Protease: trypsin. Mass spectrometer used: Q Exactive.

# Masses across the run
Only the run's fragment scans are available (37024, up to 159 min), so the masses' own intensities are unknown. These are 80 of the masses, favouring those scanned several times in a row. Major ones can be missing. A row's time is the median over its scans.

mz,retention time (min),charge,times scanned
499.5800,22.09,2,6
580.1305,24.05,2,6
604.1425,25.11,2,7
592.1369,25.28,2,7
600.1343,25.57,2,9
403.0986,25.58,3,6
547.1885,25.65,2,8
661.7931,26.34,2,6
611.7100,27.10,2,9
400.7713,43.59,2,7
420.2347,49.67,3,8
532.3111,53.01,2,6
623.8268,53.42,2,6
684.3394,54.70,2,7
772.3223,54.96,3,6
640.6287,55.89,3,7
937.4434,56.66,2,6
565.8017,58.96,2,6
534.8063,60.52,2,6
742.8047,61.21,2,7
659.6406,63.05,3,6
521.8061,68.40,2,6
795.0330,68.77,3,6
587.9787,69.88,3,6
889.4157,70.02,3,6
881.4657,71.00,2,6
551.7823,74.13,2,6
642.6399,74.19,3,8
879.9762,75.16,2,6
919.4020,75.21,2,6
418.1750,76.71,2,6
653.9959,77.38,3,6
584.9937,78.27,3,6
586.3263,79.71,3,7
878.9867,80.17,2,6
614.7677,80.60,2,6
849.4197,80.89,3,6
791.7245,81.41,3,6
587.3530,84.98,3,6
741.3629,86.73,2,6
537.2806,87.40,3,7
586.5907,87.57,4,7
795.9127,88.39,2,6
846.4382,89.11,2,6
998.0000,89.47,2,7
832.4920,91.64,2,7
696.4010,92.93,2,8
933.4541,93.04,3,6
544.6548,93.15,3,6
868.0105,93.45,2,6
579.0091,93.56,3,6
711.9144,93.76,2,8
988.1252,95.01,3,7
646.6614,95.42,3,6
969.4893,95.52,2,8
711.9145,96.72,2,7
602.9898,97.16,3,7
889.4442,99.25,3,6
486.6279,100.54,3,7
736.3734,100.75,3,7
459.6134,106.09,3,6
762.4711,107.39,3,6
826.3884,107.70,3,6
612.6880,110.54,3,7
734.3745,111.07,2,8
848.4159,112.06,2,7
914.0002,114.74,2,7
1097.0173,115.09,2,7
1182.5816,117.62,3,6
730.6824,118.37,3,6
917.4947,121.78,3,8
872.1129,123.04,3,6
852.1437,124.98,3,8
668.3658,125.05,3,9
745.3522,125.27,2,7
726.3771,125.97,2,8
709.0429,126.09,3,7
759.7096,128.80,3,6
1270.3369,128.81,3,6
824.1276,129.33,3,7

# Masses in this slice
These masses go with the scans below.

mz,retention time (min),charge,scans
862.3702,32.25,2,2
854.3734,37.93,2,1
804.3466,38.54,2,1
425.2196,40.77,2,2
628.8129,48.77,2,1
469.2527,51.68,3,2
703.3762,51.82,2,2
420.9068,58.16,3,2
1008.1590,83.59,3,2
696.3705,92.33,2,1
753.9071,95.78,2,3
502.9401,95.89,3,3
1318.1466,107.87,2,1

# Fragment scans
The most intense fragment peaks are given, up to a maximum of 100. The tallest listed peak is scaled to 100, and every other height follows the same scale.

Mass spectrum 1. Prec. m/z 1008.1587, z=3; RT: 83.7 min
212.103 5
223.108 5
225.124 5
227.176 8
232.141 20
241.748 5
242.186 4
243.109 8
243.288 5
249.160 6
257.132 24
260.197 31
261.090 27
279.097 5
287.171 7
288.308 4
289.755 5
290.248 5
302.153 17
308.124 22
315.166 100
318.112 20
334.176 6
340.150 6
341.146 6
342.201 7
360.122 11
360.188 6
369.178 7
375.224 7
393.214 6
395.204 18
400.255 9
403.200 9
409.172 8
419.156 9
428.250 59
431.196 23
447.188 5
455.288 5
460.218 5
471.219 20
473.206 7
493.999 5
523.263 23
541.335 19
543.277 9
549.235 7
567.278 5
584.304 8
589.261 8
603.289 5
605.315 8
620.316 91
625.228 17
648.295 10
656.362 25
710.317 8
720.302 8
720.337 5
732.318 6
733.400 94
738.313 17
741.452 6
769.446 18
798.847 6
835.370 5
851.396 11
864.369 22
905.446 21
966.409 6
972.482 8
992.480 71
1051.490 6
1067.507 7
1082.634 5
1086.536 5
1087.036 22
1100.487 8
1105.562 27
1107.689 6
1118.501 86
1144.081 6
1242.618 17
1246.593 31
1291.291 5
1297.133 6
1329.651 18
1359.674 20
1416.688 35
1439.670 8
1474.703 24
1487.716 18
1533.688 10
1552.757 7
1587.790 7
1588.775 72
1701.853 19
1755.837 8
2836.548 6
Suggested sequence: LGMESGYILDNQITASSHLSGDLPQYGR
Est. probability: 0.99
Explained peaks: y6 733.40 | y5 620.32 | y15 1588.78 | y9 992.48 | y13 1416.69 | y10 1105.56 | b4 431.20 | y4 523.26 | internal SGY 308.12 | y8 905.45 | internal LDNQ 471.22 | internal GME 318.11 | y2 232.14 | y16 1701.85 | y12 1329.65 | y14 1487.72 | y3 395.20 | b3 302.15 | b7 738.31 | y11 1242.62 | b8 851.40 | a4 403.20 | b7-H2O 720.30 | y18^2 972.48 | a7 710.32 | internal ILD 342.20 | internal GYI 334.18 | y5-NH3 603.29 | y20^2 1086.54

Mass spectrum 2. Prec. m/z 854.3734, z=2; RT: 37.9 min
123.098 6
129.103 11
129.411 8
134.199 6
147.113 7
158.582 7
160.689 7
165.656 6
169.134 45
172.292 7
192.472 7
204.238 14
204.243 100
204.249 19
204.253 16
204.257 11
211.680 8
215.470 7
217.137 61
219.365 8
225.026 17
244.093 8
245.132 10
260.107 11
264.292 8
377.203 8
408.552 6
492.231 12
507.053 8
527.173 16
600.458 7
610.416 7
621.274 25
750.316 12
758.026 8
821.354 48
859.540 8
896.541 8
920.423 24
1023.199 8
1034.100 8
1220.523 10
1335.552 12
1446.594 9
Suggested sequence: IMQDGNEVAEEDTEK
Est. probability: 0.99
Explained peaks: a2 217.14 | y7 821.35 | y5 621.27 | y8 920.42 | y12 1335.55 | y4 492.23 | y6 750.32 | y1-H2O 129.10 | b2 245.13 | y11 1220.52 | y13-NH3 1446.59 | y3 377.20 | y1 147.11

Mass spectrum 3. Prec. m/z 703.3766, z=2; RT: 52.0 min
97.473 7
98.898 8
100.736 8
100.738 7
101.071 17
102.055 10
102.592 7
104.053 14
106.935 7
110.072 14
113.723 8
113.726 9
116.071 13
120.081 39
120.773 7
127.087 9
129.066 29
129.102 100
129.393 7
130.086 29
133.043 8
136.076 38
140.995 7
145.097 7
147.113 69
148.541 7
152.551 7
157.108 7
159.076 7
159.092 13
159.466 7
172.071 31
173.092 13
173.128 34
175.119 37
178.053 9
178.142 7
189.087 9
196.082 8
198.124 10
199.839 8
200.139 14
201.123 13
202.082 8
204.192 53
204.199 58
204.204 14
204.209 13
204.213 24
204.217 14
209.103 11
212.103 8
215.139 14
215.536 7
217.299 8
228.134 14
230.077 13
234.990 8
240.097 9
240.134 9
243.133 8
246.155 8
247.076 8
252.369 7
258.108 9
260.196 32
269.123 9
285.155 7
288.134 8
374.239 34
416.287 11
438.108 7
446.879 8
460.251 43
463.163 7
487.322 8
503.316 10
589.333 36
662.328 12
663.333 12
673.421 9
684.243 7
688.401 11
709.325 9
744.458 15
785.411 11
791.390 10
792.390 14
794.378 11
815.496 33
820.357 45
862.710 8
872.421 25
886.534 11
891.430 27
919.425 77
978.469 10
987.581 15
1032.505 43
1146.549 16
Suggested sequence: RNYEEQVINLK
Est. probability: 0.95
Explained peaks: y1-H2O 129.10 | b7 919.43 | y1 147.11 | b6 820.36 | b8 1032.51 | Imm-Y 136.08 | y3 374.24 | y2 260.20 | y1-NH3 130.09 | a7 891.43 | Imm-Q 101.07 | b9 1146.55 | Imm-E 102.06 | y4 487.32
Probable second peptide in the scan: TSNDTAAAAVSVGLK, 2+, precursor 702.87. Ions: b2 189.09 | y4 416.29 | y5 503.32 | y7 673.42 | y8 744.46 | y9 815.50 | y10 886.53 | y11 987.58

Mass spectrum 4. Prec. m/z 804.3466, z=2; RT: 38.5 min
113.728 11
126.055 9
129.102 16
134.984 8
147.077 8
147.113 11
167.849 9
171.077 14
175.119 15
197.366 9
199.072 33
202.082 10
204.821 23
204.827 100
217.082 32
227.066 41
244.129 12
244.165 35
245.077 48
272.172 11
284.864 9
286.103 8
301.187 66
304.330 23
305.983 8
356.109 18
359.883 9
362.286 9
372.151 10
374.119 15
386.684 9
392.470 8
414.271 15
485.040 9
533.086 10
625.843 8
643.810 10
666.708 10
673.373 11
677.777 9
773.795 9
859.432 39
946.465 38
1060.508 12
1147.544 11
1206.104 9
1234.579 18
Suggested sequence: EDESSNSGEC(+57.02)VLGPK
Est. probability: 0.99
Explained peaks: y3 301.19 | b2 245.08 | b2-H2O 227.07 | y8 859.43 | y9 946.47 | y2 244.17 | a2 217.08 | b3-H2O 356.11 | y12 1234.58 | y1-H2O 129.10 | b3 374.12 | y4 414.27 | y10 1060.51 | y6 673.37 | y11 1147.54 | y1 147.11 | internal SN 202.08

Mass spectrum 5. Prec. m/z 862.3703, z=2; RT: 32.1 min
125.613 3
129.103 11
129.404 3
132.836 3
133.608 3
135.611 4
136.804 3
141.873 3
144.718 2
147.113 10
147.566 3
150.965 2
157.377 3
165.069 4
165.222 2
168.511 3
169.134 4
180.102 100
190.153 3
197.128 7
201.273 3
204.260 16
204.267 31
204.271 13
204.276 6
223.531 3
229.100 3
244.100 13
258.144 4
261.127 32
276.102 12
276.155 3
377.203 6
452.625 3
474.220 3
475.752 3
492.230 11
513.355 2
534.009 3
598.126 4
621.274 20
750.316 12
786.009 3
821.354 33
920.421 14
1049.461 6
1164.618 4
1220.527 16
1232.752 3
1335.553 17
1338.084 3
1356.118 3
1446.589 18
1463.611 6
Compared with scan 2, the neutral mass is about 15.99 Da heavier. Shared peaks include scan 2's y3, y4, y5, y6, y7, y8, y11 and y12. Shifted by that mass: scan 2's b2 to 261.13.
Suggested sequence: IM(+15.99)QDGNEVAEEDTEK
Est. probability: 0.99
Explained peaks: y7 821.35 | b2 261.13 | y5 621.27 | y13-NH3 1446.59 | y12 1335.55 | y11 1220.53 | y8 920.42 | y6 750.32 | internal M(+15.99)Q 276.10 | y4 492.23 | y1-H2O 129.10 | y1 147.11 | b2-CH4SO 197.13 | y13 1463.61 | y9 1049.46 | y3 377.20 | y2-H2O 258.14 | y2 276.16 | y4-H2O 474.22

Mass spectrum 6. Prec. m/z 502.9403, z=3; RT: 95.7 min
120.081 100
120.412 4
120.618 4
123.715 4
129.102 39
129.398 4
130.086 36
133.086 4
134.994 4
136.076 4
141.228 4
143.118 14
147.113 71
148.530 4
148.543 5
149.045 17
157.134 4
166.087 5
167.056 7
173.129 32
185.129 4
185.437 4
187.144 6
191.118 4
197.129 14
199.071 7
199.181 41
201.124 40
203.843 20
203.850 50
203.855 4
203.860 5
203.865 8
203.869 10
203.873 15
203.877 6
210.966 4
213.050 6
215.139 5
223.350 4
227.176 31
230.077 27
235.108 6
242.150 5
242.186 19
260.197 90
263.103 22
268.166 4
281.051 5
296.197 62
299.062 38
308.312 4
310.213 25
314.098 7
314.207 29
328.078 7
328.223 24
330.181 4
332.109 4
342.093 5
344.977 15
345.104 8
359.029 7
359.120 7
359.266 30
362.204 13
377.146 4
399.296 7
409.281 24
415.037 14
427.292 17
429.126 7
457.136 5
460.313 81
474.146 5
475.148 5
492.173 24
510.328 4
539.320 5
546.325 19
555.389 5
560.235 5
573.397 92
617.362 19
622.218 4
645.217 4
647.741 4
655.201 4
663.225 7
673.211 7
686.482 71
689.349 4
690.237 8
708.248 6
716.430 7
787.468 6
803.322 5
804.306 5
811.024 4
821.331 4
Suggested sequence: FDNDESLLLTVLK
Est. probability: 0.99
Explained peaks: Imm-F 120.08 | y5 573.40 | y2 260.20 | y4 460.31 | y6 686.48 | y1 147.11 | internal SLL-H2O 296.20 | internal LL-CO 199.18 | internal SL 201.12 | y1-H2O 129.10 | y1-NH3 130.09 | internal SL-CO 173.13 | internal LL 227.18 | y3 359.27 | internal SLL 314.21 | internal DN 230.08 | internal LLT-H2O 310.21 | b4 492.17 | internal LLT 328.22 | b2 263.10 | y2-H2O 242.19 | internal SLLL 427.29 | internal LT-H2O 197.13 | b6-H2O 690.24 | internal DND 345.10 | internal DES-H2O 314.10 | internal NDE 359.12 | a2 235.11 | internal LT-CO 187.14 | b6 708.25 | b7-H2O 803.32 | b7-NH3 804.31 | internal LT 215.14 | y5-H2O 555.39 | b4-NH3 475.15 | internal DNDE 474.15 | b7 821.33 | b3 377.15 | internal DES 332.11

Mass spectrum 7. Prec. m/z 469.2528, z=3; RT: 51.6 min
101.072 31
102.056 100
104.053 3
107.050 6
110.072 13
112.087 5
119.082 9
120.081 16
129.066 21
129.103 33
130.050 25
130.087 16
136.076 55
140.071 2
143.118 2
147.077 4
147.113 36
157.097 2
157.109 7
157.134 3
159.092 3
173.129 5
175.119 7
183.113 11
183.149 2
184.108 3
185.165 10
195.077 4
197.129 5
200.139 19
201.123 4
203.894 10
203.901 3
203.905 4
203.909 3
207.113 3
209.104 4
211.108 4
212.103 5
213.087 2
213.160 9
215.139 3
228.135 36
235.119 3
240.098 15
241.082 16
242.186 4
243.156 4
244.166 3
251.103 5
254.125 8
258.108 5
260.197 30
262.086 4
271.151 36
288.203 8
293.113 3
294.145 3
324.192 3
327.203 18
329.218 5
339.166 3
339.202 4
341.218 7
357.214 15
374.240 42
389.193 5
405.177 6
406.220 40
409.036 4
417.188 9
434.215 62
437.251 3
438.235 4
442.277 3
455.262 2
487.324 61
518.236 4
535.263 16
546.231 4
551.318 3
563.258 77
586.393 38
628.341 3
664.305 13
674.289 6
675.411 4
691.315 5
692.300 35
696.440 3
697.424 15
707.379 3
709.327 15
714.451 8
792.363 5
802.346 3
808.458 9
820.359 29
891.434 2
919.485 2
Same neutral mass as scan 3, in a different charge state and at about the same time. Recurring here: scan 3's b6, y1, y2, y3 and y4.
Suggested sequence: RNYEEQVINLK
Est. probability: 0.99
Explained peaks: Imm-E 102.06 | b4 563.26 | b3 434.22 | y4 487.32 | Imm-Y 136.08 | y3 374.24 | a3 406.22 | y5 586.39 | y1 147.11 | b2 271.15 | internal QV 228.14 | b5 692.30 | y1-H2O 129.10 | Imm-Q 101.07 | y2 260.20 | b6 820.36 | internal QV-CO 200.14 | internal VIN 327.20 | y1-NH3 130.09 | a4 535.26 | internal EQ-H2O 240.10 | y3-NH3 357.21 | y6-NH3 697.42 | a5 664.31 | internal VI-CO 185.17 | b3-NH3 417.19 | internal VI 213.16 | b2-NH3 254.13 | y6 714.45 | internal QVI 341.22 | b5-H2O 674.29 | a6 792.36 | internal EQ 258.11 | Imm-R-NH3 112.09 | b4-NH3 546.23 | y2-H2O 242.19 | a2 243.16 | internal YE 293.11 | b6-H2O 802.35 | y4^2 244.17 | internal QVIN 455.26

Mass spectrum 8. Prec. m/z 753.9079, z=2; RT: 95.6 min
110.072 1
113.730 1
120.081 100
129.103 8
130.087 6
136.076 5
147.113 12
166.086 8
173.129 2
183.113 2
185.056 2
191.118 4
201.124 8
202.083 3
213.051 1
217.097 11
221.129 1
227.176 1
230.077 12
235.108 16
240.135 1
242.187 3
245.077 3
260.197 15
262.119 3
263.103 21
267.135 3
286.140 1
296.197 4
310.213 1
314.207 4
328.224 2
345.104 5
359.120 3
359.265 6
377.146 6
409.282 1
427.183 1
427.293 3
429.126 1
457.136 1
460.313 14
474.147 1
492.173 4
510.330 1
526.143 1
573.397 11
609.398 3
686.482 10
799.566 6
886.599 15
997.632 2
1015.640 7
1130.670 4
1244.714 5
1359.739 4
The same neutral mass as scan 6, at another charge and at about the same time. The peaks in common include scan 6's b3, b4, y1, y2, y3, y4, y5 and y6.
Suggested sequence: FDNDESLLLTVLK
Est. probability: 0.99
Explained peaks: Imm-F 120.08 | b2 263.10 | a2 235.11 | y2 260.20 | y8 886.60 | y4 460.31 | internal DN 230.08 | y1 147.11 | y5 573.40 | y6 686.48 | y1-H2O 129.10 | internal SL 201.12 | y9 1015.64 | y7 799.57 | y3 359.27 | b3 377.15 | y1-NH3 130.09 | y11 1244.71 | internal DND 345.10 | y12 1359.74 | y10 1130.67 | b4 492.17 | internal SLL-H2O 296.20 | internal SLL 314.21 | internal SLLL 427.29 | internal DN-CO 202.08 | internal NDE 359.12 | y2-H2O 242.19 | internal DE 245.08 | internal LLT 328.22 | internal SL-CO 173.13 | y9-H2O 997.63 | internal SL-H2O 183.11 | internal LL 227.18 | internal LLT-H2O 310.21 | internal DNDE 474.15

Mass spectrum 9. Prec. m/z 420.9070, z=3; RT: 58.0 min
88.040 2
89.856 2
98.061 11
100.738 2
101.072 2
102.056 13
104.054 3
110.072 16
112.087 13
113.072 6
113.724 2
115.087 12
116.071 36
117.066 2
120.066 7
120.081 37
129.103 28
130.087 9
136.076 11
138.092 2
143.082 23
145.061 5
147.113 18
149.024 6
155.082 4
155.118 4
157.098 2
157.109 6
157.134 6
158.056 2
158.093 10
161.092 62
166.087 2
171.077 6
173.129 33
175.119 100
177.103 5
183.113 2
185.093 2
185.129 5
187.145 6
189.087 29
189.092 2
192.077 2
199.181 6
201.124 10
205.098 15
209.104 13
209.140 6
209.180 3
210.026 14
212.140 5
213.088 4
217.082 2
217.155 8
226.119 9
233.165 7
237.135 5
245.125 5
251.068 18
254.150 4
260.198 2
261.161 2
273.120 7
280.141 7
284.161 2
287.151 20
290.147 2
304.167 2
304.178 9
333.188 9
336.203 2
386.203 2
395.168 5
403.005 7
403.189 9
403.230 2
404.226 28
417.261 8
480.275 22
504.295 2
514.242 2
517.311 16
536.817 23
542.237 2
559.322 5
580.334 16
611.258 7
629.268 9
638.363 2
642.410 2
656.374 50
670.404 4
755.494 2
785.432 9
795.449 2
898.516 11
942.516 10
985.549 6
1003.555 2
Suggested sequence: TSIFRPGVLDR
Est. probability: 0.99
Explained peaks: y1 175.12 | a2 161.09 | y6 656.37 | Imm-F 120.08 | b2 189.09 | y9^2 536.82 | y8^2 480.28 | y10^2 580.33 | Imm-R-NH3 112.09 | y1-NH3 158.09 | y8-NH3 942.52 | internal IFR 417.26 | y2-NH3 273.12 | y1-H2O 157.11 | b2-H2O 171.08 | y5 559.32 | internal PGV 254.15 | y3 403.23 | y2 290.15 | y7-NH3 795.45 | Imm-D 88.04 | y6-H2O 638.36 | b3-H2O 284.16 | y3-NH3 386.20 | internal SIFR 504.30

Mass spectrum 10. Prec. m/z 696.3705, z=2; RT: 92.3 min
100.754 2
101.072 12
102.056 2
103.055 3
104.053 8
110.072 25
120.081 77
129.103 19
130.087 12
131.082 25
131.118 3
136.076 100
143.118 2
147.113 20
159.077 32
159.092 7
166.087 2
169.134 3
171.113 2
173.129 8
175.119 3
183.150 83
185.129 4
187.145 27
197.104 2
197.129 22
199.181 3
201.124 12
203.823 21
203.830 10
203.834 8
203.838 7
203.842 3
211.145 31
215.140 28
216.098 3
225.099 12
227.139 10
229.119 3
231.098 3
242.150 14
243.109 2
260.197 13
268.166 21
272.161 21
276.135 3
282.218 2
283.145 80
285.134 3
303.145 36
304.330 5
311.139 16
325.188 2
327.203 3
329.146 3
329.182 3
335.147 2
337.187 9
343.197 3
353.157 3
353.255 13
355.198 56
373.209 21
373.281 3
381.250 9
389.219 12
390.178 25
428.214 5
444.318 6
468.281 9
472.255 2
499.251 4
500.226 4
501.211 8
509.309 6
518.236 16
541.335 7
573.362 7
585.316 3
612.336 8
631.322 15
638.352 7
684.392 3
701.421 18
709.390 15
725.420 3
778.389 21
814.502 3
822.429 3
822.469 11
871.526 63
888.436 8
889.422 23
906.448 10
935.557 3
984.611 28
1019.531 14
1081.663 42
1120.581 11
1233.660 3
Suggested sequence: SALTIQFIQSHF
Est. probability: 0.99
Explained peaks: Imm-F 120.08 | b4-H2O 355.20 | y2 303.15 | b2 159.08 | y3 390.18 | Imm-H 110.07 | a2 131.08 | y7-NH3 889.42 | y6 778.39 | b3 272.16 | b4 373.21 | y4 518.24 | y5 631.32 | y8 1019.53 | Imm-Q 101.07 | internal IQF 389.22 | y9 1120.58 | y7 906.45 | b5-H2O 468.28 | y7-H2O 888.44 | y4-NH3 501.21 | y4-H2O 500.23 | internal QSH 353.16 | internal TIQ 343.20 | internal IQS 329.18 | y2-H2O 285.13 | y10 1233.66 | y1 166.09 | internal QSH-H2O 335.15 | internal TIQ-H2O 325.19

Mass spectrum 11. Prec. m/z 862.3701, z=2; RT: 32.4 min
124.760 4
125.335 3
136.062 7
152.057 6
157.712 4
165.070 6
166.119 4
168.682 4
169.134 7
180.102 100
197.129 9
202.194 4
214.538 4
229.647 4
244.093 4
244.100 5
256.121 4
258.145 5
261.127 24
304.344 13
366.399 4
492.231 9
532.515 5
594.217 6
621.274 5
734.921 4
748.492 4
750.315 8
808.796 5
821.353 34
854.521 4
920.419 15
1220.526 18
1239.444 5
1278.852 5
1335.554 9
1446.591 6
The same precursor as scan 5 and at about the same time. The peaks in common include scan 5's b2, y4, y5, y6, y7, y8, y11 and y12.
Suggested sequence: IM(+15.99)QDGNEVAEEDTEK
Est. probability: 0.99
Explained peaks: y7 821.35 | b2 261.13 | y11 1220.53 | y8 920.42 | y12 1335.55 | y4 492.23 | b2-CH4SO 197.13 | y6 750.32 | y13-NH3 1446.59 | y5 621.27 | y2-H2O 258.15

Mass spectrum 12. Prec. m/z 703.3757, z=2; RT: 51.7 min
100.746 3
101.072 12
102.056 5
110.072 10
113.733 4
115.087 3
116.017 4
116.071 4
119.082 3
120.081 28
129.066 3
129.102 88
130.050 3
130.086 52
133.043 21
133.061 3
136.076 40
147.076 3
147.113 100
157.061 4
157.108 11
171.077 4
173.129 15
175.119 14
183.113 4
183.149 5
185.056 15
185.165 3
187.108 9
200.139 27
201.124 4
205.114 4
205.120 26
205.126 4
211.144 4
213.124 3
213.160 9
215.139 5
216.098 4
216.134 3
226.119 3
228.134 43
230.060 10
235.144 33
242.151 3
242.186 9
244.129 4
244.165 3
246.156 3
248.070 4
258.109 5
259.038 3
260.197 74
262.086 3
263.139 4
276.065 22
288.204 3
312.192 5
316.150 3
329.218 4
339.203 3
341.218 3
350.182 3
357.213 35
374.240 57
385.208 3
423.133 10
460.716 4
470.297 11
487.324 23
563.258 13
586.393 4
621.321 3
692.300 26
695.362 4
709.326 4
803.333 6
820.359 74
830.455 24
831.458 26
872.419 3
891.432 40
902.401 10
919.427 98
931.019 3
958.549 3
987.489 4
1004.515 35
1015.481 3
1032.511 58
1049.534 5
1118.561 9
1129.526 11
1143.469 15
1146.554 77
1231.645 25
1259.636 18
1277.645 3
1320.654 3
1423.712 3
Same neutral mass as scan 7, in a different charge state and at about the same time. Recurring here: scan 7's b4, b5, b6, y1, y2, y3, y4 and y5.
Suggested sequence: RNYEEQVINLK
Est. probability: 0.99
Explained peaks: y1 147.11 | b7 919.43 | y1-H2O 129.10 | b9 1146.55 | y2 260.20 | b6 820.36 | b8 1032.51 | y3 374.24 | y1-NH3 130.09 | internal QV 228.13 | a7 891.43 | Imm-Y 136.08 | y3-NH3 357.21 | a8 1004.52 | internal QV-CO 200.14 | b5 692.30 | a10 1231.65 | y4 487.32 | b10 1259.64 | b4 563.26 | Imm-Q 101.07 | y4-NH3 470.30 | b9-NH3 1129.53 | b7-NH3 902.40 | y2-H2O 242.19 | internal VI 213.16 | a9 1118.56 | b6-NH3 803.33 | Imm-E 102.06 | internal EQ 258.11 | y5 586.39 | b10-H2O^2 621.32 | internal VI-CO 185.17 | internal QVI 341.22 | b8-NH3 1015.48

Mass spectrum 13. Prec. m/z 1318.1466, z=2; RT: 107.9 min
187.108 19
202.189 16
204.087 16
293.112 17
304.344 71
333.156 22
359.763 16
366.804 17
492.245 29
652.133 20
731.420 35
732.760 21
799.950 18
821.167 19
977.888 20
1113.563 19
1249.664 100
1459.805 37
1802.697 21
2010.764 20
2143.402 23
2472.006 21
Suggested sequence: YEGGIYSEYNPIPGINHIVSVAGW
Est. probability: 0.60
Alternatives: something unlisted, 0.40
Explained peaks: y12 1249.66 | y14 1459.81 | y3 333.16 | b2 293.11

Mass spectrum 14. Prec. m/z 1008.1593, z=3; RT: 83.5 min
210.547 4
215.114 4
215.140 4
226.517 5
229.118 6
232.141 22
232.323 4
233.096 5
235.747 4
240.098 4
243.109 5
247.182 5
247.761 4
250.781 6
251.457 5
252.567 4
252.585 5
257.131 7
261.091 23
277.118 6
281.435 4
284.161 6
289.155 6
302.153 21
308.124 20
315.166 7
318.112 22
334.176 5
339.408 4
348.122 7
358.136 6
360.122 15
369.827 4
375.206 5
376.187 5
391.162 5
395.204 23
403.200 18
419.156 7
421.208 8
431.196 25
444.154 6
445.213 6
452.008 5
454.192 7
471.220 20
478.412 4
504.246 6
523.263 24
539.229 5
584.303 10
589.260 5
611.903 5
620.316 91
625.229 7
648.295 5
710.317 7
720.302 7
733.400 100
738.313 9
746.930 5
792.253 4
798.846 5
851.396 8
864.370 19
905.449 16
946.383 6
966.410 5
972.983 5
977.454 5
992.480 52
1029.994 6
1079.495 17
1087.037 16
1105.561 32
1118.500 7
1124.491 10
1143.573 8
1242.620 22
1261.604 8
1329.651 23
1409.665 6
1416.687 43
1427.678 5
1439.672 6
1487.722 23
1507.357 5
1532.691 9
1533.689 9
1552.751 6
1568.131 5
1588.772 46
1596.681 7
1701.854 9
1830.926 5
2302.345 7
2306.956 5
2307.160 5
Same precursor as scan 1 and at about the same time. Shared peaks include scan 1's y9, y10, y11, y12, y13, y14, y15 and y16.
Suggested sequence: LGMESGYILDNQITASSHLSGDLPQYGR
Est. probability: 0.99
Explained peaks: y6 733.40 | y5 620.32 | y9 992.48 | y15 1588.77 | y13 1416.69 | y10 1105.56 | b4 431.20 | y4 523.26 | y3 395.20 | y12 1329.65 | internal ME 261.09 | y14 1487.72 | y11 1242.62 | y2 232.14 | internal GME 318.11 | b3 302.15 | internal SGY 308.12 | internal LDNQ 471.22 | a4 403.20 | y8 905.45 | y16 1701.85 | b7 738.31 | b8 851.40 | internal SGYI 421.21 | b7-H2O 720.30 | internal MES 348.12 | a7 710.32 | internal DNQ 358.14 | y19^2 1029.99 | internal LD 229.12 | internal NQ 243.11 | internal ME-CO 233.10 | internal GYI 334.18 | y2-NH3 215.11 | internal IT 215.14

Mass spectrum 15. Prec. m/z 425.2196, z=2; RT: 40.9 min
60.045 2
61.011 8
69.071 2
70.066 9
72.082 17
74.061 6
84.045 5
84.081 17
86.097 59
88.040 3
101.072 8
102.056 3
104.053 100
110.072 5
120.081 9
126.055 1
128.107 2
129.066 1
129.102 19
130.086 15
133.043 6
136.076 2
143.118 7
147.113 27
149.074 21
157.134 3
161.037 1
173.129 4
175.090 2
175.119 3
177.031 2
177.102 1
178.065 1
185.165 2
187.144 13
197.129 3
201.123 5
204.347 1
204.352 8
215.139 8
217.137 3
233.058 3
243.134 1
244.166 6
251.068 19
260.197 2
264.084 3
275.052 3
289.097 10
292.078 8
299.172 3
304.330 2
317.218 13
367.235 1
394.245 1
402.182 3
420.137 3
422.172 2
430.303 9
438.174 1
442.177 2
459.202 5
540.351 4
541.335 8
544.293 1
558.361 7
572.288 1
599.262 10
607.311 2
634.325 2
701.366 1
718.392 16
Suggested sequence: MC(+57.02)QIGIK
Est. probability: 0.99
Explained peaks: Imm-M 104.05 | Imm-L/I 86.10 | y1 147.11 | y1-H2O 129.10 | Imm-K-NH3 84.08 | y6 718.39 | y1-NH3 130.09 | y3 317.22 | internal C(+57.02)Q 289.10 | y4 430.30 | Imm-Q 101.07 | b2 292.08 | y5-NH3 541.34 | y5 558.36 | Imm-C(cam) 133.04 | Imm-Q-NH3 84.05 | internal C(+57.02)QIG 459.20 | internal QIG 299.17 | b3 420.14 | a2 264.08 | internal C(+57.02)QI 402.18 | y2 260.20 | y6-NH3 701.37

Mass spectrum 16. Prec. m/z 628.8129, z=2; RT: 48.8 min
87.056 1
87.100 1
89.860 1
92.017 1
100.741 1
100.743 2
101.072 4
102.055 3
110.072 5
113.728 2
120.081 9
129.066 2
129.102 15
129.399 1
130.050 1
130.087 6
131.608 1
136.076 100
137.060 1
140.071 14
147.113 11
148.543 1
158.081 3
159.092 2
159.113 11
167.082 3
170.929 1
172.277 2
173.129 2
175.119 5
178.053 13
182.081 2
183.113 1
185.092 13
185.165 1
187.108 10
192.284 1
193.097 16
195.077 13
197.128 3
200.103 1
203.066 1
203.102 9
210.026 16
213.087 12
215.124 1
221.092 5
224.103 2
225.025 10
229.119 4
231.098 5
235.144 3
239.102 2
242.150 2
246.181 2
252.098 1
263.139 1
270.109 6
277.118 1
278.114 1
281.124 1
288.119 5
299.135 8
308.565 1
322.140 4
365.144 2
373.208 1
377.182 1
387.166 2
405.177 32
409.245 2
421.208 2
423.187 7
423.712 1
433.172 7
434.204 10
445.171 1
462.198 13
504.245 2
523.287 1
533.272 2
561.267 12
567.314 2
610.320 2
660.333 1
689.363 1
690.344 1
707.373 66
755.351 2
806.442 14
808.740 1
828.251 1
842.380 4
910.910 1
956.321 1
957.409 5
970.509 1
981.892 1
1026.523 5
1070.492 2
Suggested sequence: ETGYVPSNYVK
Est. probability: 0.99
Explained peaks: Imm-Y 136.08 | y6 707.37 | internal GY-CO 193.10 | y1-H2O 129.10 | y7 806.44 | internal PS 185.09 | internal PSNY 462.20 | internal PSNYV 561.27 | b2-H2O 213.09 | y1 147.11 | a2 203.10 | internal PSN 299.14 | b4-H2O 433.17 | y1-NH3 130.09 | b3-H2O 270.11 | y9 1026.52 | b3 288.12 | b2 231.10 | internal GY 221.09 | internal TGY 322.14 | internal VP 197.13 | internal PS-H2O 167.08 | a1 102.06 | internal YV-CO 235.14 | y5 610.32 | y3 409.25 | internal TGYV 421.21 | y2 246.18 | internal SNY 365.14 | internal PSN-H2O 281.12 | internal NYV 377.18 | y6-NH3 690.34 | Imm-N 87.06 | y4 523.29 | internal YV 263.14 | internal NY 278.11 | y6-H2O 689.36

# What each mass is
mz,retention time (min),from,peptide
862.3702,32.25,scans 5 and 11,IM(+15.99)QDGNEVAEEDTEK
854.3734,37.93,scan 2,IMQDGNEVAEEDTEK
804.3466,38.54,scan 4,EDESSNSGEC(+57.02)VLGPK
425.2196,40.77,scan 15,MC(+57.02)QIGIK
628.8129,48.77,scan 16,ETGYVPSNYVK
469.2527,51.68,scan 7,RNYEEQVINLK
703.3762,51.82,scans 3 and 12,RNYEEQVINLK
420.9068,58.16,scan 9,TSIFRPGVLDR
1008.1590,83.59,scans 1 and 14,LGMESGYILDNQITASSHLSGDLPQYGR
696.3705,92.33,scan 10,SALTIQFIQSHF
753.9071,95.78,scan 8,FDNDESLLLTVLK
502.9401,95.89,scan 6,FDNDESLLLTVLK
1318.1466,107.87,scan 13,YEGGIYSEYNPIPGINHIVSVAGW (uncertain)